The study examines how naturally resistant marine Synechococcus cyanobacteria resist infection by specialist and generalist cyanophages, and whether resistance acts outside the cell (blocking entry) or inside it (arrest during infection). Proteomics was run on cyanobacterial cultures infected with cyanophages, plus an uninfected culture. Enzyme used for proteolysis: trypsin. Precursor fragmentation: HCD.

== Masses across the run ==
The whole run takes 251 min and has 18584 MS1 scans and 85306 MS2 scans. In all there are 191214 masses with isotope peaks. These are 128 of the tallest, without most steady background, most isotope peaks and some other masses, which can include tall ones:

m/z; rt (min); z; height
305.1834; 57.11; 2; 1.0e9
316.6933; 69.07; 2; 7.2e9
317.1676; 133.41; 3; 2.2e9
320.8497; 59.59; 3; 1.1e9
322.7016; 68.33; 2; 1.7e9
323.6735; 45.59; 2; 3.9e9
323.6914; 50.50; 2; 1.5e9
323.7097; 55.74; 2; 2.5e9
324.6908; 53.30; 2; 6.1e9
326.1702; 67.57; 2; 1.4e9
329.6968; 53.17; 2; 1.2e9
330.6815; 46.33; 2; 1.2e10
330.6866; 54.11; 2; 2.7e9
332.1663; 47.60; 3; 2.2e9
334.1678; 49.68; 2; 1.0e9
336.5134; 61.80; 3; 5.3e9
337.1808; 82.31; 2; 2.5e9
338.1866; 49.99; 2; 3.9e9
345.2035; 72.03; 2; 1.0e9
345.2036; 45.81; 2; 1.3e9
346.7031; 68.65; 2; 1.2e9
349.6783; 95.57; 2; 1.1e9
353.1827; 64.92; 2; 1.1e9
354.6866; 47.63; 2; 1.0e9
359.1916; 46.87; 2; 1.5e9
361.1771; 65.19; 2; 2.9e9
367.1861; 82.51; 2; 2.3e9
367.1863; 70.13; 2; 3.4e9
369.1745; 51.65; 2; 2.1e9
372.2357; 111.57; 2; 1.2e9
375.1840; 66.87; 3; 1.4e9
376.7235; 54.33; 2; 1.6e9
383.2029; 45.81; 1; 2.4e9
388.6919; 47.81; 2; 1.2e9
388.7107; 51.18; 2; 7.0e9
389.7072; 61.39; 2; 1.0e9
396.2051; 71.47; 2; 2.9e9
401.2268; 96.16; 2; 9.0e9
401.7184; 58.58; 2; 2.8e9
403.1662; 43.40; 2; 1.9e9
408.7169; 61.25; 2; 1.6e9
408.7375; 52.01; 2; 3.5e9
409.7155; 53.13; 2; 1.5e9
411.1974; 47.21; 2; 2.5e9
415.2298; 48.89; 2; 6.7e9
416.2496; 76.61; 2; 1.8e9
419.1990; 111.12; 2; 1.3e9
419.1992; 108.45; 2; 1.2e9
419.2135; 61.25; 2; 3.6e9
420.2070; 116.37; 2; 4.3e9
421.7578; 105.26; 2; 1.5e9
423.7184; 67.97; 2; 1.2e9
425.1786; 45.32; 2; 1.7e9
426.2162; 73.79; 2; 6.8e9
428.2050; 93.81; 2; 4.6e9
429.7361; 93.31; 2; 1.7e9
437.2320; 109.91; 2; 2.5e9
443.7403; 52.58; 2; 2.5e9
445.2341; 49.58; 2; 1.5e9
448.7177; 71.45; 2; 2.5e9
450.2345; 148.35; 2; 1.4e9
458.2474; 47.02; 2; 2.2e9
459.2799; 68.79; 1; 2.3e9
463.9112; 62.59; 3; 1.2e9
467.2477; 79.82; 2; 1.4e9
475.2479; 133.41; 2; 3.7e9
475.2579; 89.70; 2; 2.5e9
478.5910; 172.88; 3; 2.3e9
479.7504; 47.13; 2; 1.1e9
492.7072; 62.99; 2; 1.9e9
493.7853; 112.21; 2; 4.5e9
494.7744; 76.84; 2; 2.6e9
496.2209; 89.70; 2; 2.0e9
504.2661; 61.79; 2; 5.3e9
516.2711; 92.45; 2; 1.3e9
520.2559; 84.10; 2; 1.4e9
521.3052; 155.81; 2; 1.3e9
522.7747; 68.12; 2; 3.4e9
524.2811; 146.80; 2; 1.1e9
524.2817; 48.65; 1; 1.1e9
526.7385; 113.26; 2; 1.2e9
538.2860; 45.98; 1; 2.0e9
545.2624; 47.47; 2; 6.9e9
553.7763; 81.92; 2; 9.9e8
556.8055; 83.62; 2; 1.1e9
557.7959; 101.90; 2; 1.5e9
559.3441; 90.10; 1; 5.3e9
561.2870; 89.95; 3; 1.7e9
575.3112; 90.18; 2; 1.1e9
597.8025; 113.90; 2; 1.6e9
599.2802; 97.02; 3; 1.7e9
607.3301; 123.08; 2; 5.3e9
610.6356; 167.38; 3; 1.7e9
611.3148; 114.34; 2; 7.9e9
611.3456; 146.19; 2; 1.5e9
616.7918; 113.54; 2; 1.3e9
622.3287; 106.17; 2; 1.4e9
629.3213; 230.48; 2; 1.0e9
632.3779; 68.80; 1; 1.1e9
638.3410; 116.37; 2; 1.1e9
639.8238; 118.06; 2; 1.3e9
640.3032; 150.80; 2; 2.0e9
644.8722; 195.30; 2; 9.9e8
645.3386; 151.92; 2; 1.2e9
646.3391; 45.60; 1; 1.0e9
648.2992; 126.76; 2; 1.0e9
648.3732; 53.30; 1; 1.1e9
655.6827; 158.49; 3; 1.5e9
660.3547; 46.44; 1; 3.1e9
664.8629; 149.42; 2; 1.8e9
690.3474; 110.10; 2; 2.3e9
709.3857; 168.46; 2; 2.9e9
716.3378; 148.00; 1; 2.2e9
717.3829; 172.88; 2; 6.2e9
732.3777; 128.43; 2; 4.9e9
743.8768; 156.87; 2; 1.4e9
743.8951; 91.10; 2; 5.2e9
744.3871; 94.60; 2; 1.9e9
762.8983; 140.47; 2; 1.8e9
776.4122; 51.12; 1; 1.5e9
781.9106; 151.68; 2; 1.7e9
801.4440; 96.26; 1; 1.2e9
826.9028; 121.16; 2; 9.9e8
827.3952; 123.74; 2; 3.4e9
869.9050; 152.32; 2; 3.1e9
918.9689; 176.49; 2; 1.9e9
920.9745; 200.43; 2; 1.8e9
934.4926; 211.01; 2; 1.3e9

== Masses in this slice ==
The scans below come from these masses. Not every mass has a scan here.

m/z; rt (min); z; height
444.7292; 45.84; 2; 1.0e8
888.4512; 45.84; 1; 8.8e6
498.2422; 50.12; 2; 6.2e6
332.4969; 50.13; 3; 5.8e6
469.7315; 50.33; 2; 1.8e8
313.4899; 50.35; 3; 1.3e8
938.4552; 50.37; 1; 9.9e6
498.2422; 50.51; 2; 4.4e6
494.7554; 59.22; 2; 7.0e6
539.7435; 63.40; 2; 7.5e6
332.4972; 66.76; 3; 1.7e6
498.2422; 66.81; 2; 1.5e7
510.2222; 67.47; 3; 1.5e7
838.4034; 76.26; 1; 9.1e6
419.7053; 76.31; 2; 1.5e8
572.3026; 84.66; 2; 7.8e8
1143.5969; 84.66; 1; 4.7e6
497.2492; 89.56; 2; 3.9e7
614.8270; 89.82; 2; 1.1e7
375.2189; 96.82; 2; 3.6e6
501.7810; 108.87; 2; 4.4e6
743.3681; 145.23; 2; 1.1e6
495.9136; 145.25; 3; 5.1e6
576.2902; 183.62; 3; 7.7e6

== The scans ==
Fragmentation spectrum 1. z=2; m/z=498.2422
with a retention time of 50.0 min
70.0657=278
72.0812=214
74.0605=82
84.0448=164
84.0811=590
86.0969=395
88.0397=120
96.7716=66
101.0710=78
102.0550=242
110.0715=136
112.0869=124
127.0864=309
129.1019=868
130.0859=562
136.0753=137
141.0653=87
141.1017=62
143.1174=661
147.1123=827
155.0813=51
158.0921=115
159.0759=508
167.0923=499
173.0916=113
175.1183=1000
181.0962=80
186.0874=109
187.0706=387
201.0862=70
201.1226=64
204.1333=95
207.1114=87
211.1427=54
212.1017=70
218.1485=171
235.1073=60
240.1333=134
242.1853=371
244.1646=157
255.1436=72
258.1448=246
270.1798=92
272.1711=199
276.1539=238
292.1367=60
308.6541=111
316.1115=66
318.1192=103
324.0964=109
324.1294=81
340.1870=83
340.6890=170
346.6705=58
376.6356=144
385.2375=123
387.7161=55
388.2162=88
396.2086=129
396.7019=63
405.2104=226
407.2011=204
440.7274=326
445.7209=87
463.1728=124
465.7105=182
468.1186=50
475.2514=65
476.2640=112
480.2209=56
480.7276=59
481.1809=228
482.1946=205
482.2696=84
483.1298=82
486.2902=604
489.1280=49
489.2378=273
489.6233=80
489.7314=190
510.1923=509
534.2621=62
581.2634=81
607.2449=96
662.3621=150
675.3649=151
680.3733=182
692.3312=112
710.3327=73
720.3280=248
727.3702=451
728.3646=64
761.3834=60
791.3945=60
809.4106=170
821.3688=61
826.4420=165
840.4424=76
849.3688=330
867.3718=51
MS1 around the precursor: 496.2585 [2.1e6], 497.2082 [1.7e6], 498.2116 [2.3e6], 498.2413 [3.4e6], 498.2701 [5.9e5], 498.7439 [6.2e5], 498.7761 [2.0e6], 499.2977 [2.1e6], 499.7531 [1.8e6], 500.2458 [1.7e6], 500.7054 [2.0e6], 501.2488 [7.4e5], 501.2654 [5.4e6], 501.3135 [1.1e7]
Matched peaks:
| m/z | ion |
|---|---|
| 147.11 | y1+ |
| 276.15 | y2+ |
| 486.29 | y4+ |
| 680.37 | y5+ |
| 340.69 | y5++ |
| 809.41 | y6+ |
| 405.21 | y6++ |
| 440.73 | y7++ |
| 187.07 | b2+ |
| 316.11 | b3+ |
| 510.19 | b4+ |
| 607.24 | b5+ |
| 720.33 | b6+ |
| 849.37 | b7+ |
| 129.10 | y1-H2O+ |
| 130.09 | y1-NH3+ |
| 258.14 | y2-H2O+ |
| 662.36 | y5-H2O+ |
| 791.39 | y6-H2O+ |
| 396.21 | y6-H2O++ |
| 88.04 | a1+ |
| 159.08 | a2+ |
| 482.19 | a4+ |
| 692.33 | a6+ |
| 489.24 | p-H2O++ |
| 489.73 | p-NH3++ |
| 340.19 | int. PIE |
| 534.26 | int. EH(cam)PI |
| 70.07 | Imm-P |
| 84.04 | Imm-E-H2O |
| 84.08 | Imm-K-NH3 |
| 86.10 | Imm-L/I |
| 102.06 | Imm-E |
| 110.07 | Imm-H |
Candidates, best first:
  DAEH(cam)PIEK (confidence 90%)

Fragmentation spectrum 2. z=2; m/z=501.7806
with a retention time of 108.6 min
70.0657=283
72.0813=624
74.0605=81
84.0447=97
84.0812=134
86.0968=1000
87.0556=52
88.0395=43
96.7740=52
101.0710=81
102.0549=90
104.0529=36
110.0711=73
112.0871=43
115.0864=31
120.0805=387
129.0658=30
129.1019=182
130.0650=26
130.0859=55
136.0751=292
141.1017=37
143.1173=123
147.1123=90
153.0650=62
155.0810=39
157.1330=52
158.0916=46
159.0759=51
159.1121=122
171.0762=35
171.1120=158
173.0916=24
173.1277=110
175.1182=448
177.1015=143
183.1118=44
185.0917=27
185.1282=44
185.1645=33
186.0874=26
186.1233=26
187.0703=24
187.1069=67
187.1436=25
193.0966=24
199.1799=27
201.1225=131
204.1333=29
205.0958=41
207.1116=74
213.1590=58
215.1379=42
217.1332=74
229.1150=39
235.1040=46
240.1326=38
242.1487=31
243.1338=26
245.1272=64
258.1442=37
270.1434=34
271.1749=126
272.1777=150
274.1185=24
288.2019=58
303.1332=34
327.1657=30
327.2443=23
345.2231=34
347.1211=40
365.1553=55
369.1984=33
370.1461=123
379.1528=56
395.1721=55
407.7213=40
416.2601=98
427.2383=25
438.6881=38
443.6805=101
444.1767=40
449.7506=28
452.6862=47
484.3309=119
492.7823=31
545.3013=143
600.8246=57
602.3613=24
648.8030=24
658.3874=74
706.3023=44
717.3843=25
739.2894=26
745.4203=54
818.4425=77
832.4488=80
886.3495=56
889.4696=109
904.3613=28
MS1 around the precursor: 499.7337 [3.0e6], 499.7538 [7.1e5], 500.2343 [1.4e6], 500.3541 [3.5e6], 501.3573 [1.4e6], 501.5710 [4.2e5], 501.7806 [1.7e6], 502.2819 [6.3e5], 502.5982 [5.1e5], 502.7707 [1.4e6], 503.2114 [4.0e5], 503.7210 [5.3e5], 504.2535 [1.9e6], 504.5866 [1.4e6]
Matched peaks:
| m/z | ion |
|---|---|
| 175.12 | y1+ |
| 345.22 | y3+ |
| 416.26 | y4+ |
| 545.30 | y5+ |
| 658.39 | y6+ |
| 745.42 | y7+ |
| 832.45 | y8+ |
| 889.47 | y9+ |
| 171.11 | b2+ |
| 258.14 | b3+ |
| 158.09 | y1-NH3+ |
| 407.72 | y8-H2O++ |
| 240.13 | b3-H2O+ |
| 327.17 | b4-H2O+ |
| 143.12 | a2+ |
| 242.15 | int. AAV |
| 72.08 | Imm-V |
| 84.04 | Imm-E-H2O |
| 86.10 | Imm-L/I |
| 102.05 | Imm-E |
| 112.09 | Imm-R-NH3 |
Candidates, best first:
  LGSSLEAAVR (confidence 99%)

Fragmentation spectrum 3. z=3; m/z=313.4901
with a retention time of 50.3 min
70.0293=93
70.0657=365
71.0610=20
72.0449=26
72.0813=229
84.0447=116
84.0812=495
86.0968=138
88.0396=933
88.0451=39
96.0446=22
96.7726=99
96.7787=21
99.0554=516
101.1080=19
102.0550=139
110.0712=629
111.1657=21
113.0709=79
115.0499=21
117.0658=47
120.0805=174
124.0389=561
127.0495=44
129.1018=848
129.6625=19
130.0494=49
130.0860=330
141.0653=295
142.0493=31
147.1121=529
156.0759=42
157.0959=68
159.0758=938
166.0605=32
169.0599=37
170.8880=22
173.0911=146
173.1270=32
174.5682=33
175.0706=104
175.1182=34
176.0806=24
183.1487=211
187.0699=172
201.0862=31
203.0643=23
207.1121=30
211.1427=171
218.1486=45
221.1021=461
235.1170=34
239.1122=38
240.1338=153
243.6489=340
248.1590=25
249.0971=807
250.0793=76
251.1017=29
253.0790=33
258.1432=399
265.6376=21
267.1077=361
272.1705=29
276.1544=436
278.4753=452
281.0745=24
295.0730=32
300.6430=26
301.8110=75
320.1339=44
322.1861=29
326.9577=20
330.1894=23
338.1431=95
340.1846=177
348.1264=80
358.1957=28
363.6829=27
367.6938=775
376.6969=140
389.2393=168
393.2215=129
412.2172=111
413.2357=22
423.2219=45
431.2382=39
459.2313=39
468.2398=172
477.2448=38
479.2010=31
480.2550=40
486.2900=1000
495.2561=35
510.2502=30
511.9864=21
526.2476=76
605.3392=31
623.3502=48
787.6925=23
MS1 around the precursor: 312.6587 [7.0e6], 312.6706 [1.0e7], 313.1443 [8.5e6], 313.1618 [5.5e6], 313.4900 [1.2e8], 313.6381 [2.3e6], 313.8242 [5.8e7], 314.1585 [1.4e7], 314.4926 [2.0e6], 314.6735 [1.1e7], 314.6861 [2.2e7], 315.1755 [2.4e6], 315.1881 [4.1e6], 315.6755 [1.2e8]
Compared with scan 1, the neutral mass is about 57.02 Da lighter. The peaks in common include that scan's b2+, y1+, y2+ and y4+. Moved by the same mass, divided by the ion's charge: that scan's y5+ to 623.35, y6++ to 376.70, y7++ to 412.22.
Matched peaks:
| m/z | ion |
|---|---|
| 147.11 | y1+ |
| 276.15 | y2+ |
| 389.24 | y3+ |
| 486.29 | y4+ |
| 243.65 | y4++ |
| 623.35 | y5+ |
| 376.70 | y6++ |
| 412.22 | y7++ |
| 187.07 | b2+ |
| 129.10 | y1-H2O+ |
| 130.09 | y1-NH3+ |
| 258.14 | y2-H2O+ |
| 605.34 | y5-H2O+ |
| 367.69 | y6-H2O++ |
| 169.06 | b2-H2O+ |
| 88.04 | a1+ |
| 159.08 | a2+ |
| 173.09 | int. AE-CO |
| 183.15 | int. PI-CO |
| 201.09 | int. AE |
| 211.14 | int. PI |
| 235.12 | int. HP |
| 239.11 | int. EH-CO |
| 249.10 | int. EH-H2O |
| 267.11 | int. EH |
| 320.13 | int. AEH-H2O |
| 338.14 | int. AEH |
| 340.18 | int. PIE |
| 477.24 | int. EHPI |
| 70.07 | Imm-P |
| 84.04 | Imm-E-H2O |
| 84.08 | Imm-K-NH3 |
| 86.10 | Imm-L/I |
| 101.11 | Imm-K |
| 102.06 | Imm-E |
| 110.07 | Imm-H |
Candidates, best first:
  DAEHPIEK (confidence 99%)

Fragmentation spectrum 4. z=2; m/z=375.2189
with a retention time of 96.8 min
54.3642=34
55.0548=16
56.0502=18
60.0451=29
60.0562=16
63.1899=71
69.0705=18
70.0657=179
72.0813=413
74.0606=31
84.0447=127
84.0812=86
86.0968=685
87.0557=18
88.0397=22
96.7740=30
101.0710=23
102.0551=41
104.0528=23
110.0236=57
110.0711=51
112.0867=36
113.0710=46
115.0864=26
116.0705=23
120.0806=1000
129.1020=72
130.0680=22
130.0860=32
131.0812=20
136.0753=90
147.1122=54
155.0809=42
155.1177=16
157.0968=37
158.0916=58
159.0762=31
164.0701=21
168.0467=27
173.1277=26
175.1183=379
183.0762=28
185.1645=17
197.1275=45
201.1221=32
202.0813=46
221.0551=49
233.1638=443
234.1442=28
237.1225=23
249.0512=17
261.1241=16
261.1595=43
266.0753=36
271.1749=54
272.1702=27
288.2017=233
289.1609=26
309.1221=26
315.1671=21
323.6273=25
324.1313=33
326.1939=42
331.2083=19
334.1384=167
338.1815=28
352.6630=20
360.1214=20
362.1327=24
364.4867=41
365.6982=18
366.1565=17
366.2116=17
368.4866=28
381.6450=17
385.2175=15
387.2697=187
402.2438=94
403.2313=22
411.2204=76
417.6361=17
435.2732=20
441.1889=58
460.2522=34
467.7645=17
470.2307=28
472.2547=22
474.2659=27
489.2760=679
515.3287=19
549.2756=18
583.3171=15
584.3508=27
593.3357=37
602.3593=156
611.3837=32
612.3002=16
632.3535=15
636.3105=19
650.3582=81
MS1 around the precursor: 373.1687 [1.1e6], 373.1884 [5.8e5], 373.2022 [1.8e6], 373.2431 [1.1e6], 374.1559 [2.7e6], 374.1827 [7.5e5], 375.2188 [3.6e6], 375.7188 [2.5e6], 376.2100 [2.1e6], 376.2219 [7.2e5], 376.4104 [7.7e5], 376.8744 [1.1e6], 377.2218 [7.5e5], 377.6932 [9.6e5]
Matched peaks:
| m/z | ion |
|---|---|
| 175.12 | y1+ |
| 288.20 | y2+ |
| 435.27 | y3+ |
| 593.34 | y5+ |
| 650.36 | y6+ |
| 157.10 | b2+ |
| 315.17 | b4+ |
| 158.09 | y1-NH3+ |
| 271.17 | y2-NH3+ |
| 489.28 | y4-NH3+ |
| 632.35 | y6-H2O+ |
| 129.10 | a2+ |
| 366.21 | p-H2O++ |
| 131.08 | int. SA-CO |
| 159.08 | int. SA |
| 233.16 | int. FL-CO |
| 261.16 | int. FL |
| 60.05 | Imm-S |
| 72.08 | Imm-V |
| 86.10 | Imm-L/I |
| 112.09 | Imm-R-NH3 |
| 120.08 | Imm-F |
Candidates, best first:
  VGSAFLR (confidence 95%)

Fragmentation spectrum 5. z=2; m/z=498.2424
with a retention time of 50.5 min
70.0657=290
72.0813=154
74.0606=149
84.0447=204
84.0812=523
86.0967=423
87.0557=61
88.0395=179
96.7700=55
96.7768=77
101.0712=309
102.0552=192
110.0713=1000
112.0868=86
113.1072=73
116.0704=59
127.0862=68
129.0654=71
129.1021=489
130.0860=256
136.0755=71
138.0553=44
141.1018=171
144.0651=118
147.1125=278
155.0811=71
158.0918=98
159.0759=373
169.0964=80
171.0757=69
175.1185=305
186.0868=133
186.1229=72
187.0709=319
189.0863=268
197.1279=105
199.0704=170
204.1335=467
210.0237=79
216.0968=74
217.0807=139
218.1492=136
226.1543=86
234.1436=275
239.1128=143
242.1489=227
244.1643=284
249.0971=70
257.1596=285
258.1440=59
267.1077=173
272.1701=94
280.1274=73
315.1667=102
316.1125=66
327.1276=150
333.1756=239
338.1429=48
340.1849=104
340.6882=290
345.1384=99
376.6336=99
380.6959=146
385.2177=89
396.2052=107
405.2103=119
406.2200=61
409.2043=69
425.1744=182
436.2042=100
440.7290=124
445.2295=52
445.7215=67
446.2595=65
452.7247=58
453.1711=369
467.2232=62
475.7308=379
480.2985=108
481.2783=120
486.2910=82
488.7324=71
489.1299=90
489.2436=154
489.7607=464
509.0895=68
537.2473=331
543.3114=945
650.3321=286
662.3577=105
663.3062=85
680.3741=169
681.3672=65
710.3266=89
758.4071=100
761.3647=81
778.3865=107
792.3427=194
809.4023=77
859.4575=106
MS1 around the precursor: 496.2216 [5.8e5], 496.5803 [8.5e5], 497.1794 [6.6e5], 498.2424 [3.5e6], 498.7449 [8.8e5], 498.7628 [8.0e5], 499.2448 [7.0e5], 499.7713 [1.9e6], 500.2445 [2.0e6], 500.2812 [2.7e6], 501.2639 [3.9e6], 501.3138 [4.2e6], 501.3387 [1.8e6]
The same precursor as scan 1 and at about the same time. A modification may sit on another residue here, which would move the fragments between the two sites. The peaks in common include that scan's b2+, b3+, y1+, y5+, y5++, y6++ and y7++.
Matched peaks:
| m/z | ion |
|---|---|
| 147.11 | y1+ |
| 333.18 | y2+ |
| 446.26 | y3+ |
| 543.31 | y4+ |
| 680.37 | y5+ |
| 340.69 | y5++ |
| 405.21 | y6++ |
| 440.73 | y7++ |
| 187.07 | b2+ |
| 316.11 | b3+ |
| 453.17 | b4+ |
| 663.31 | b6+ |
| 129.10 | y1-H2O+ |
| 130.09 | y1-NH3+ |
| 315.17 | y2-H2O+ |
| 662.36 | y5-H2O+ |
| 396.21 | y6-H2O++ |
| 88.04 | a1+ |
| 159.08 | a2+ |
| 425.17 | a4+ |
| 338.14 | int. AEH |
| 70.07 | Imm-P |
| 84.04 | Imm-E-H2O |
| 84.08 | Imm-K-NH3 |
| 86.10 | Imm-L/I |
| 102.06 | Imm-E |
| 110.07 | Imm-H |
Candidates, best first:
  DAEHPIE(cam)K (confidence 70%)

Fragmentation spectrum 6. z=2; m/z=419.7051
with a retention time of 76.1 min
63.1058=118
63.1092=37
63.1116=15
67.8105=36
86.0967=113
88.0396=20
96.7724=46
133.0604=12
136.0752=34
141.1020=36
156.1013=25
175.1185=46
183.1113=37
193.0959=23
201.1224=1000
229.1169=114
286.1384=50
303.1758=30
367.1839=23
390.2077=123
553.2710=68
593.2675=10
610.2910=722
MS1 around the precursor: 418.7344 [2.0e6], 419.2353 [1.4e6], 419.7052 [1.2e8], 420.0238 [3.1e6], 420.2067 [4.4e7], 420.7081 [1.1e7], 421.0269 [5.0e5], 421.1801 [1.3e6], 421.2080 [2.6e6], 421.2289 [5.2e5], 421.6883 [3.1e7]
Matched peaks:
| m/z | ion |
|---|---|
| 175.12 | y1+ |
| 303.18 | y3+ |
| 390.21 | y4+ |
| 553.27 | y5+ |
| 610.29 | y6+ |
| 229.12 | b2+ |
| 286.14 | b3+ |
| 88.04 | a1+ |
| 201.12 | a2+ |
| 86.10 | Imm-L/I |
| 136.08 | Imm-Y |
Candidates, best first:
  DIGYSGAR (confidence 99%)

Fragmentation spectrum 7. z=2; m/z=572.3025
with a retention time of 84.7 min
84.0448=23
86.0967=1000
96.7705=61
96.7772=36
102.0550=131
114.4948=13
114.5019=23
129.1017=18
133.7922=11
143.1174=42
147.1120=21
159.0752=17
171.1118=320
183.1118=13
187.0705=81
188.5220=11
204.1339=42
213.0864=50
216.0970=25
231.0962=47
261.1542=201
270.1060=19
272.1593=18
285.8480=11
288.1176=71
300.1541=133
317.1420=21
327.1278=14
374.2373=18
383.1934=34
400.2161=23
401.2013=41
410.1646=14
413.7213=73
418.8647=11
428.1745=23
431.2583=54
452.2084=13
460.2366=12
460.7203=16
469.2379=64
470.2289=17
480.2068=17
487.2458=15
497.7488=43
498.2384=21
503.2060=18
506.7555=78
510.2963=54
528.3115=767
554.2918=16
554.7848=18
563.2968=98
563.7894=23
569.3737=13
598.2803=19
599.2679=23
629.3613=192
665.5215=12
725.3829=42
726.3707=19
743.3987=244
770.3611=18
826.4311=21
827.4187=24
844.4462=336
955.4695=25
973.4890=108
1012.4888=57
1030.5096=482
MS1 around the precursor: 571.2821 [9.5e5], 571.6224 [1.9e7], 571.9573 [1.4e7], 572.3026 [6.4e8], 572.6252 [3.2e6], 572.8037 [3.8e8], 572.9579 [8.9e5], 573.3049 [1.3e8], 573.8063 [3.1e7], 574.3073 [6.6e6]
Matched peaks:
| m/z | ion |
|---|---|
| 147.11 | y1+ |
| 204.13 | y2+ |
| 261.15 | y3+ |
| 374.24 | y4+ |
| 431.26 | y5+ |
| 528.31 | y6+ |
| 629.36 | y7+ |
| 743.40 | y8+ |
| 844.45 | y9+ |
| 973.49 | y10+ |
| 487.25 | y10++ |
| 1030.51 | y11+ |
| 171.11 | b2+ |
| 300.15 | b3+ |
| 401.20 | b4+ |
| 770.36 | b8+ |
| 129.10 | y1-H2O+ |
| 725.38 | y8-H2O+ |
| 726.37 | y8-NH3+ |
| 826.43 | y9-H2O+ |
| 827.42 | y9-NH3+ |
| 413.72 | y9-H2O++ |
| 955.47 | y10-H2O+ |
| 506.76 | y11-H2O++ |
| 383.19 | b4-H2O+ |
| 598.28 | b6-H2O+ |
| 599.27 | b6-NH3+ |
| 143.12 | a2+ |
| 272.16 | a3+ |
| 563.30 | p-H2O++ |
| 563.79 | p-NH3++ |
| 159.08 | int. GE-CO |
| 187.07 | int. GE |
| 213.09 | int. ET-H2O |
| 216.10 | int. TN |
| 231.10 | int. ET |
| 270.11 | int. GET-H2O |
| 288.12 | int. GET |
| 317.14 | int. TNT |
| 84.04 | Imm-E-H2O |
| 86.10 | Imm-L/I |
| 102.06 | Imm-E |
Candidates, best first:
  IGETNTPGLGGK (confidence 99%)

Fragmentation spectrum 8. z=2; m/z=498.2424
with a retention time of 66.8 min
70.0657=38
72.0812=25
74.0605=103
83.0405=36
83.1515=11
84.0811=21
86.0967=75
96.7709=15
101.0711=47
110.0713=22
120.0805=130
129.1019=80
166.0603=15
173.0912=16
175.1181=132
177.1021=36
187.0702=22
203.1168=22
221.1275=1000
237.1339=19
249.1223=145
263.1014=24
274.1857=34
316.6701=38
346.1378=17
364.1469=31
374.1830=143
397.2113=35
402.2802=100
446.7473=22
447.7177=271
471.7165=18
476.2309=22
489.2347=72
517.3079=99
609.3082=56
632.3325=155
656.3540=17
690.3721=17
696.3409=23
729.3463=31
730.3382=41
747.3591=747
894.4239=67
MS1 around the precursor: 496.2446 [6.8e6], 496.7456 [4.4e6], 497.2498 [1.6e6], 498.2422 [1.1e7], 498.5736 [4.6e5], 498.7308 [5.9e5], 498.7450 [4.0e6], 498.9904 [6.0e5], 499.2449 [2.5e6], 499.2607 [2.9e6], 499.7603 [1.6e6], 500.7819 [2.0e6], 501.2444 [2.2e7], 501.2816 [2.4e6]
Matched peaks:
| m/z | ion |
|---|---|
| 175.12 | y1+ |
| 274.19 | y2+ |
| 402.28 | y3+ |
| 517.31 | y4+ |
| 632.33 | y5+ |
| 316.67 | y5++ |
| 747.36 | y6+ |
| 374.18 | y6++ |
| 894.42 | y7+ |
| 447.72 | y7++ |
| 249.12 | b2+ |
| 364.15 | b3+ |
| 729.35 | y6-H2O+ |
| 730.34 | y6-NH3+ |
| 346.14 | b3-H2O+ |
| 74.06 | a1+ |
| 221.13 | a2+ |
| 489.23 | p-H2O++ |
| 263.10 | int. FD |
| 72.08 | Imm-V |
| 84.08 | Imm-K-NH3 |
| 120.08 | Imm-F |
Candidates, best first:
  TFDDDKVR (confidence 99%)

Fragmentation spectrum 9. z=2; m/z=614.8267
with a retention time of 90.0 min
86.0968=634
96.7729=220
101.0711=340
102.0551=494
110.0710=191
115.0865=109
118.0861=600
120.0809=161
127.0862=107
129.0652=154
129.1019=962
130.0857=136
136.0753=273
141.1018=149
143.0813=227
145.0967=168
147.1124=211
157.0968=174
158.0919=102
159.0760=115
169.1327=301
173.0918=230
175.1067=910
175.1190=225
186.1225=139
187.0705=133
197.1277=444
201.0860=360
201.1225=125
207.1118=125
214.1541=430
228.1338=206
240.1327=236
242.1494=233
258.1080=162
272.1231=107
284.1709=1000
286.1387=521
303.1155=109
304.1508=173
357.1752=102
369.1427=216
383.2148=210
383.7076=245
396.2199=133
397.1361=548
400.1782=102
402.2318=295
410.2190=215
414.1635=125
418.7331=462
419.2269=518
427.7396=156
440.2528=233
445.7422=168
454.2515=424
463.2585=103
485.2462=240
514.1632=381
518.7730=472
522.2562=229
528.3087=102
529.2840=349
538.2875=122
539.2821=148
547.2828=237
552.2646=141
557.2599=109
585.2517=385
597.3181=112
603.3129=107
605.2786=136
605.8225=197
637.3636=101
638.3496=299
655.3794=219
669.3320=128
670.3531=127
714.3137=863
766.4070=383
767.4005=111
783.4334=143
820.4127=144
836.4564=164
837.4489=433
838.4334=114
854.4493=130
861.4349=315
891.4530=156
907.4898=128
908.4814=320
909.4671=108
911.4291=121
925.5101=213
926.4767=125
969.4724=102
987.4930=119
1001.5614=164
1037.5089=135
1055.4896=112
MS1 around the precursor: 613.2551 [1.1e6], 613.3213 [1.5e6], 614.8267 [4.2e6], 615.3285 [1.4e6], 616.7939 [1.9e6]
Matched peaks:
| m/z | ion |
|---|---|
| 118.09 | y1+ |
| 175.11 | y2+ |
| 304.15 | y3+ |
| 242.15 | b2+ |
| 655.38 | b5+ |
| 783.43 | b6+ |
| 427.74 | b7++ |
| 925.51 | b8+ |
| 463.26 | b8++ |
| 157.10 | y2-H2O+ |
| 286.14 | y3-H2O+ |
| 357.18 | y4-H2O+ |
| 557.26 | y6-NH3+ |
| 539.28 | b4-NH3+ |
| 637.36 | b5-H2O+ |
| 638.35 | b5-NH3+ |
| 766.41 | b6-NH3+ |
| 383.21 | b6-H2O++ |
| 383.71 | b6-NH3++ |
| 836.46 | b7-H2O+ |
| 837.45 | b7-NH3+ |
| 418.73 | b7-H2O++ |
| 419.23 | b7-NH3++ |
| 907.49 | b8-H2O+ |
| 908.48 | b8-NH3+ |
| 454.25 | b8-H2O++ |
| 518.77 | b9-H2O++ |
| 547.28 | b10-H2O++ |
| 101.07 | a1+ |
| 214.15 | a2+ |
| 605.82 | p-H2O++ |
| 115.09 | int. AA-CO |
| 143.08 | int. AA |
| 159.08 | int. EG-CO |
| 173.09 | int. AE-CO |
| 187.07 | int. EG |
| 201.09 | int. AE |
| 228.13 | int. VQ |
| 258.11 | int. AEG |
| 272.12 | int. AAE |
| 86.10 | Imm-L/I |
| 102.06 | Imm-E |
Candidates, best first:
  QIEK(cam)VQAAEGV (confidence 60%)
  QIE(cam)KVQAAEGV (confidence 15%)

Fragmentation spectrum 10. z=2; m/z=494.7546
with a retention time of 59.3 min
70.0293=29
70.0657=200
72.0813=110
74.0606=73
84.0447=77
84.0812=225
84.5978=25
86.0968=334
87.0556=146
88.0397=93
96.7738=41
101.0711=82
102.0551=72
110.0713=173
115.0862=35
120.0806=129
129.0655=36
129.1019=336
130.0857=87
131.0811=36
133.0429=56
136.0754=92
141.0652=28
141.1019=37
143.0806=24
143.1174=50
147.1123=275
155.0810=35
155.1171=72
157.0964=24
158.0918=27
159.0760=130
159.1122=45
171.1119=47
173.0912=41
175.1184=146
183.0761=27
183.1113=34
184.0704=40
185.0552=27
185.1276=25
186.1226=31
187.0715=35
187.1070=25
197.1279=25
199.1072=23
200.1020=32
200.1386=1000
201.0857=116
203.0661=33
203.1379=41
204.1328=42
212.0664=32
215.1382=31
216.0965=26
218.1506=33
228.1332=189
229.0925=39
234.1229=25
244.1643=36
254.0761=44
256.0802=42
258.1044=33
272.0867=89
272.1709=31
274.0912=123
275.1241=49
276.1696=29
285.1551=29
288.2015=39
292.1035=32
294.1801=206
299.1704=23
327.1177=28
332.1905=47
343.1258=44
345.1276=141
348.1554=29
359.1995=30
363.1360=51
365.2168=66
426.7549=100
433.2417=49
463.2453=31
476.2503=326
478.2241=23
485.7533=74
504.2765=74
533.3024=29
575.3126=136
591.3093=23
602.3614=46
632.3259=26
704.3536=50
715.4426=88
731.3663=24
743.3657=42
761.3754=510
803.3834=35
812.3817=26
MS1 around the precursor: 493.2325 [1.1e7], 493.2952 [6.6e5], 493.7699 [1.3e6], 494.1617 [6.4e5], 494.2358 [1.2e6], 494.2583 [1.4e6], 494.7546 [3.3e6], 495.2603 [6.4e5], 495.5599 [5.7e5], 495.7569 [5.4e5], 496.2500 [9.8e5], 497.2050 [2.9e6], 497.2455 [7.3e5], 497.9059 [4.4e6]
Matched peaks: nothing assigned
Candidates, best first: no peptide assigned

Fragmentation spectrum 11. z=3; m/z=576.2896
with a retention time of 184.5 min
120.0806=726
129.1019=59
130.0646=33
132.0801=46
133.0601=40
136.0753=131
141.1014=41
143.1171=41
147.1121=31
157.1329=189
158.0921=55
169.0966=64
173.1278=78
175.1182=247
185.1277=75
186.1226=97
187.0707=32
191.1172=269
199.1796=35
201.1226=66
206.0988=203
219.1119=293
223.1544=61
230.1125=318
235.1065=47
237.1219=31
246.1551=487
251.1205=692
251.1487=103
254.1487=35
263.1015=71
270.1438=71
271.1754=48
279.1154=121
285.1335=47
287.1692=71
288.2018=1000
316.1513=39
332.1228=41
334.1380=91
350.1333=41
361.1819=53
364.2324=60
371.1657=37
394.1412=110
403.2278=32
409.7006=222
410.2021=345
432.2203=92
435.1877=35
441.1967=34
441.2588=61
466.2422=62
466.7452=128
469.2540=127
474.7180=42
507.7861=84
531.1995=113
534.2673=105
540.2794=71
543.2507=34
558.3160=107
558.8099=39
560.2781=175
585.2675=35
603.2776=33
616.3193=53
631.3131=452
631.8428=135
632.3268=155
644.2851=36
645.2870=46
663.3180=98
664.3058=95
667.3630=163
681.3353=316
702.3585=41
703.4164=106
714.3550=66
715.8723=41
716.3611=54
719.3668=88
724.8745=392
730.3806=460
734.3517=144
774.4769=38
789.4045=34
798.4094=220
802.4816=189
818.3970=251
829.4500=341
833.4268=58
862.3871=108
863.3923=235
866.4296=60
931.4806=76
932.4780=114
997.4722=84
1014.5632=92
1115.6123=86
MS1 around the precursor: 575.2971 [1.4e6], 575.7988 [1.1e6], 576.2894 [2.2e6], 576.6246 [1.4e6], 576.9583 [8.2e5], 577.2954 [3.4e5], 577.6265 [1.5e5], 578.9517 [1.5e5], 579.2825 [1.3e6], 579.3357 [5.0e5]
Matched peaks:
| m/z | ion |
|---|---|
| 175.12 | y1+ |
| 246.16 | y2+ |
| 361.18 | y3+ |
| 432.22 | y4+ |
| 560.28 | y5+ |
| 631.31 | y6+ |
| 730.38 | y7+ |
| 829.45 | y8+ |
| 1014.56 | y9+ |
| 507.79 | y9++ |
| 1115.61 | y10+ |
| 631.84 | y11++ |
| 667.36 | y12++ |
| 724.87 | y13++ |
| 798.41 | y14++ |
| 279.12 | b2+ |
| 394.14 | b3+ |
| 997.47 | b8+ |
| 158.09 | y1-NH3+ |
| 543.25 | y5-NH3+ |
| 715.87 | y13-H2O++ |
| 716.36 | y13-NH3++ |
| 789.40 | y14-H2O++ |
| 441.20 | b7-NH3++ |
| 251.12 | a2+ |
| 187.07 | int. DA |
| 191.12 | int. AF-CO |
| 219.11 | int. AF |
| 235.11 | int. FD-CO |
| 263.10 | int. FD |
| 287.17 | int. TK(cam) |
| 334.14 | int. FDA |
| 435.19 | int. DAFT |
| 120.08 | Imm-F |
Candidates, best first:
  MFDAFTK(cam)VVAQADAR (confidence 90%)

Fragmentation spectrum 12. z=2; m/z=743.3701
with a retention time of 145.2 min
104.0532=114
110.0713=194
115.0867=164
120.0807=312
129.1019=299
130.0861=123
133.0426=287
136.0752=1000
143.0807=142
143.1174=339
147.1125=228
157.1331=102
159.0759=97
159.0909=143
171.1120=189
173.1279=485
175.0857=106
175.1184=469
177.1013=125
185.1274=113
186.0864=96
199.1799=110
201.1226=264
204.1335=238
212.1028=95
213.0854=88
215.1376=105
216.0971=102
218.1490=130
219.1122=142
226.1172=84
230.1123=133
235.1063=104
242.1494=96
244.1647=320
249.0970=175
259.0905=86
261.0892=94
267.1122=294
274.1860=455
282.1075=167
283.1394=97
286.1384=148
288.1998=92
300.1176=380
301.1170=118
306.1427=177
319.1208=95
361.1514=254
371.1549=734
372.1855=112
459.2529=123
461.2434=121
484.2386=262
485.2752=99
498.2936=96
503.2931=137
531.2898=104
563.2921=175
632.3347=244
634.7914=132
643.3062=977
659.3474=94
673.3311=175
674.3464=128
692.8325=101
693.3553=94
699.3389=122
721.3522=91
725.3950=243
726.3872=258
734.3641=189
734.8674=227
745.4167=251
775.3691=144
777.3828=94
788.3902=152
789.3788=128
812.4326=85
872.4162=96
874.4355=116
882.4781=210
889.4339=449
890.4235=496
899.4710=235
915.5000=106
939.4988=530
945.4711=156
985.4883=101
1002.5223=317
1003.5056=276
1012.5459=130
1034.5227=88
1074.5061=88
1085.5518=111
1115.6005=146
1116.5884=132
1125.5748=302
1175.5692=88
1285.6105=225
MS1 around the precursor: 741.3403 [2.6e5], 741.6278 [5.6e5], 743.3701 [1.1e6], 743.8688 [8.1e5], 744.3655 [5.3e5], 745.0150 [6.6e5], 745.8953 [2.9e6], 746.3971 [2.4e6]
Matched peaks:
| m/z | ion |
|---|---|
| 175.12 | y1+ |
| 503.29 | y4+ |
| 632.33 | y5+ |
| 745.42 | y6+ |
| 882.48 | y7+ |
| 939.50 | y8+ |
| 1125.57 | y9+ |
| 563.29 | y9++ |
| 1285.61 | y10+ |
| 643.31 | y10++ |
| 201.12 | b2+ |
| 361.15 | b3+ |
| 371.15 | b6++ |
| 461.24 | y8-H2O++ |
| 634.79 | y10-NH3++ |
| 173.13 | a2+ |
| 734.36 | p-H2O++ |
| 110.07 | Imm-H |
| 133.04 | Imm-C(cam) |
| 159.09 | Imm-W |
| 734.87 | p-H2O++ isotope |
Candidates, best first:
  TVC(cam)WGHLETLNR (confidence 90%)

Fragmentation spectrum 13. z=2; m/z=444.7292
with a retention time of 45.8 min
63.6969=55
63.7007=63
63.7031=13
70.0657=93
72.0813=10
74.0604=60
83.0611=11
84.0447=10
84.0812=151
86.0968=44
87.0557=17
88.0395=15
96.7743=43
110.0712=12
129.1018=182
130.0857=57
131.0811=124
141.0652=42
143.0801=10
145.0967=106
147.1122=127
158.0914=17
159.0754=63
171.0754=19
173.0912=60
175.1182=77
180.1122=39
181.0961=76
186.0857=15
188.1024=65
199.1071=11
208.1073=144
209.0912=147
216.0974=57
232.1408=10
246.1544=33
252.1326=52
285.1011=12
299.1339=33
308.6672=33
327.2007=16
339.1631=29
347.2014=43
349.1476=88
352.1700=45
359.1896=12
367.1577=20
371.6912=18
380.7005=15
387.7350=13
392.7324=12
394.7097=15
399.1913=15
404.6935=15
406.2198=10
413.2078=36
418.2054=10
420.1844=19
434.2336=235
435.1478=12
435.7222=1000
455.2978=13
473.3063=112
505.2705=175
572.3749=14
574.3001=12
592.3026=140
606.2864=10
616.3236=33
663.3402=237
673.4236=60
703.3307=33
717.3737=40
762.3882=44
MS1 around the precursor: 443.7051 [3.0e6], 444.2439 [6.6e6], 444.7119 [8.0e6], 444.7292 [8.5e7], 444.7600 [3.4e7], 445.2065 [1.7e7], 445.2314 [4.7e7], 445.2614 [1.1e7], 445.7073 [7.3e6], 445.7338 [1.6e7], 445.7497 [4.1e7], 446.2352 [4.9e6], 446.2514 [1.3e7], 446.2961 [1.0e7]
Matched peaks:
| m/z | ion |
|---|---|
| 175.12 | y1+ |
| 246.15 | y2+ |
| 347.20 | y3+ |
| 434.23 | y4+ |
| 505.27 | y5+ |
| 592.30 | y6+ |
| 663.34 | y7+ |
| 380.70 | y8++ |
| 158.09 | y1-NH3+ |
| 371.69 | y8-H2O++ |
| 208.11 | b2-H2O+ |
| 209.09 | b2-NH3+ |
| 367.16 | b4-NH3+ |
| 435.72 | p-H2O++ |
| 131.08 | int. AS-CO |
| 141.07 | int. AS-H2O |
| 145.10 | int. TA-CO |
| 159.08 | int. AS |
| 173.09 | int. TA |
| 70.07 | Imm-P |
| 74.06 | Imm-T |
| 84.04 | Imm-Q-NH3 |
Candidates, best first:
  QPASASTAR (confidence 99%)

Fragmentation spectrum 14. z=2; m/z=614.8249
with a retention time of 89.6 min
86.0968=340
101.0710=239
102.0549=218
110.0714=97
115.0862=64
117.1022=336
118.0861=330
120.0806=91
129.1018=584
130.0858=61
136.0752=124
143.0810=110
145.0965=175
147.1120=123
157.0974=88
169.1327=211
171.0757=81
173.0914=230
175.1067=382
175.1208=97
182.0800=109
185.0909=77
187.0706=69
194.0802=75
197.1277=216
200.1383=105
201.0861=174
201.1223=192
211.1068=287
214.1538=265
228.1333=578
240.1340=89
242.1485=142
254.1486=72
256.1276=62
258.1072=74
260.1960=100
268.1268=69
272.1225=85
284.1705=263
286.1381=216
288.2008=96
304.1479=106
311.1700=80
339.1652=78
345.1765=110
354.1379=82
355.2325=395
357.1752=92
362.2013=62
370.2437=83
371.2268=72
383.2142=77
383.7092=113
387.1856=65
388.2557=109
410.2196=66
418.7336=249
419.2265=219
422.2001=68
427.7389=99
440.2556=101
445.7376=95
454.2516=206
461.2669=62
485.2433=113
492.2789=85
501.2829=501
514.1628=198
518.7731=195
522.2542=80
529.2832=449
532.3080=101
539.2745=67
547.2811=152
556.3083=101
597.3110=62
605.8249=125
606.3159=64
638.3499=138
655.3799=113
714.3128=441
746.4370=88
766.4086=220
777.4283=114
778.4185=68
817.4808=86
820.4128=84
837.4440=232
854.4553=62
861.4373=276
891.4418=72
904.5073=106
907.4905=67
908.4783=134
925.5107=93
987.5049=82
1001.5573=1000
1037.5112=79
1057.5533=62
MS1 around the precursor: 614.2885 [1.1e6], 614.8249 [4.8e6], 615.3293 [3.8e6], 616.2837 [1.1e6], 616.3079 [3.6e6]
Matched peaks:
| m/z | ion |
|---|---|
| 118.09 | y1+ |
| 175.11 | y2+ |
| 304.15 | y3+ |
| 987.50 | y9+ |
| 242.15 | b2+ |
| 556.31 | b4+ |
| 655.38 | b5+ |
| 427.74 | b7++ |
| 925.51 | b8+ |
| 157.10 | y2-H2O+ |
| 286.14 | y3-H2O+ |
| 357.18 | y4-H2O+ |
| 539.27 | b4-NH3+ |
| 638.35 | b5-NH3+ |
| 766.41 | b6-NH3+ |
| 383.21 | b6-H2O++ |
| 383.71 | b6-NH3++ |
| 837.44 | b7-NH3+ |
| 418.73 | b7-H2O++ |
| 419.23 | b7-NH3++ |
| 907.49 | b8-H2O+ |
| 908.48 | b8-NH3+ |
| 454.25 | b8-H2O++ |
| 1037.51 | b9-NH3+ |
| 518.77 | b9-H2O++ |
| 547.28 | b10-H2O++ |
| 101.07 | a1+ |
| 214.15 | a2+ |
| 605.82 | p-H2O++ |
| 606.32 | p-NH3++ |
| 258.11 | int. AEG |
| 272.12 | int. AAE |
| 86.10 | Imm-L/I |
| 102.05 | Imm-E |
Candidates, best first:
  QIEK(cam)VQAAEGV (confidence 30%)
  QIE(cam)KVQAAEGV (confidence 10%)

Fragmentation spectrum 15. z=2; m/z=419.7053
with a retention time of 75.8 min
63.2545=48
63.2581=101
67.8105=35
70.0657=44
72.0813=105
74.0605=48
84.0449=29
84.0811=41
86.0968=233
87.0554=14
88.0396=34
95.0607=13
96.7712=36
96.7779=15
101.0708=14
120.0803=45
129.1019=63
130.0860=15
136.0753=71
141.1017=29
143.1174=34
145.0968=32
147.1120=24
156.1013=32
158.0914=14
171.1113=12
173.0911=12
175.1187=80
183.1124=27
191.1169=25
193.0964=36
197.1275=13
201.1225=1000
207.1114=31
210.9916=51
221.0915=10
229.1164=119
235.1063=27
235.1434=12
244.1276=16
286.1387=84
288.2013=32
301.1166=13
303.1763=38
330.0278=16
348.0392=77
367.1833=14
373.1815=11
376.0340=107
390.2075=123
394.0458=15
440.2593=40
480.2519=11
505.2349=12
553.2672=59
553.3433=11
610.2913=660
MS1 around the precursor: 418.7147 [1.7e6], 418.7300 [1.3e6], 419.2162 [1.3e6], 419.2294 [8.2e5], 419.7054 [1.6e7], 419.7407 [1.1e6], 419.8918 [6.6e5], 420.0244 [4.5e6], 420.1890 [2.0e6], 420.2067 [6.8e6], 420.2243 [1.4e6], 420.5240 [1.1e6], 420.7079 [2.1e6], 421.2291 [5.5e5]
Same precursor as scan 6 and at about the same time. Shared peaks include scan 6's b2+, b3+, y1+, y3+, y4+, y5+ and y6+.
Matched peaks:
| m/z | ion |
|---|---|
| 175.12 | y1+ |
| 303.18 | y3+ |
| 390.21 | y4+ |
| 553.27 | y5+ |
| 610.29 | y6+ |
| 229.12 | b2+ |
| 286.14 | b3+ |
| 158.09 | y1-NH3+ |
| 373.18 | y4-NH3+ |
| 88.04 | a1+ |
| 201.12 | a2+ |
| 143.12 | int. IG-CO |
| 171.11 | int. IG |
| 193.10 | int. GY-CO |
| 221.09 | int. GY |
| 86.10 | Imm-L/I |
| 136.08 | Imm-Y |
Candidates, best first:
  DIGYSGAR (confidence 98%)

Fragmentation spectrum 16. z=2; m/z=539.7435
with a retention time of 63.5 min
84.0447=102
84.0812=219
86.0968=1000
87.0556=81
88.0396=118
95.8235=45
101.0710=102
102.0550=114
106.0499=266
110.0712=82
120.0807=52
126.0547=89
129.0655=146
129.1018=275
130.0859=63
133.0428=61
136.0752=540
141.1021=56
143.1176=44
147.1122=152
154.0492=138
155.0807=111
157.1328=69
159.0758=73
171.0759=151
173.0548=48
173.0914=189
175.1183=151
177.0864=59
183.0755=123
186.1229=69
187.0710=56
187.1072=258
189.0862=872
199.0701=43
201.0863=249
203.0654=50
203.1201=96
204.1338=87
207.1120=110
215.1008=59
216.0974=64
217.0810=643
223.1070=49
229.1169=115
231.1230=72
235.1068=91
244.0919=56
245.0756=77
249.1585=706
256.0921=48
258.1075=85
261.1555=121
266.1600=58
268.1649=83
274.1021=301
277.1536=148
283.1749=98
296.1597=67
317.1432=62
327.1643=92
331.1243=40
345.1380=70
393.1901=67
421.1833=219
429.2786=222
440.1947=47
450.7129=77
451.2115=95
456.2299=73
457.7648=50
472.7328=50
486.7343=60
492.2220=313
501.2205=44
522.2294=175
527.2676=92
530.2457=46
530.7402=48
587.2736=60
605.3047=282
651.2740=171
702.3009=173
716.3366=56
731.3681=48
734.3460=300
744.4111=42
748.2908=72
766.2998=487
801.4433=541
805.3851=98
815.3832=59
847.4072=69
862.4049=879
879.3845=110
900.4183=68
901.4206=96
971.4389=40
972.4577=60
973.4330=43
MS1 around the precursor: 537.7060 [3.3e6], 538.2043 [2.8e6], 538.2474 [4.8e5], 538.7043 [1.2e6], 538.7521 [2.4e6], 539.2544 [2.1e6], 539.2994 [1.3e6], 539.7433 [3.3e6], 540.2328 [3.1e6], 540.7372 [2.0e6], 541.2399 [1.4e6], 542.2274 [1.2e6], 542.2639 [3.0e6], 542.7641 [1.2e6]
Matched peaks:
| m/z | ion |
|---|---|
| 175.12 | y1+ |
| 492.22 | y4+ |
| 605.30 | y5+ |
| 734.35 | y6+ |
| 862.40 | y7+ |
| 217.08 | b2+ |
| 345.14 | b3+ |
| 716.34 | y6-H2O+ |
| 973.43 | y8-H2O+ |
| 199.07 | b2-H2O+ |
| 189.09 | a2+ |
| 317.14 | a3+ |
| 530.74 | p-H2O++ |
| 84.04 | Imm-E-H2O |
| 86.10 | Imm-L/I |
| 88.04 | Imm-D |
| 101.07 | Imm-Q |
| 102.06 | Imm-E |
Candidates, best first:
  SEQELDAMR (confidence 99%)

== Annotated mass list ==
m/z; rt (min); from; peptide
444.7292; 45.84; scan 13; QPASASTAR
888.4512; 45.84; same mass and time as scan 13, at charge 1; QPASASTAR
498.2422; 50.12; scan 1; DAEH(cam)PIEK
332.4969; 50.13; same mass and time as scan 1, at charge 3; DAEH(cam)PIEK
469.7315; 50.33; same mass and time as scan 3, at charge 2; DAEHPIEK
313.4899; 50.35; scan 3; DAEHPIEK
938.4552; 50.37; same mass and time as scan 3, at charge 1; DAEHPIEK
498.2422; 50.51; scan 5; DAEHPIE(cam)K (uncertain)
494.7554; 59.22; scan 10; unknown
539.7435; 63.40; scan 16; SEQELDAMR
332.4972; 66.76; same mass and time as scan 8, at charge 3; TFDDDKVR
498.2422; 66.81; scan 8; TFDDDKVR
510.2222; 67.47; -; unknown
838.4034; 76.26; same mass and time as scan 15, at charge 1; DIGYSGAR
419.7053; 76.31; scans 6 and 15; DIGYSGAR
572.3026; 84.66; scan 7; IGETNTPGLGGK
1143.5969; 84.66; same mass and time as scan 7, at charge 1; IGETNTPGLGGK
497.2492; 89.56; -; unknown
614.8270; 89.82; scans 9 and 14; QIEK(cam)VQAAEGV (uncertain)
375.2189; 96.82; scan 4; VGSAFLR
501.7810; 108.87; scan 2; LGSSLEAAVR
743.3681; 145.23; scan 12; TVC(cam)WGHLETLNR
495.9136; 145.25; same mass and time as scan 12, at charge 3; TVC(cam)WGHLETLNR
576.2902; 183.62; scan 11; MFDAFTK(cam)VVAQADAR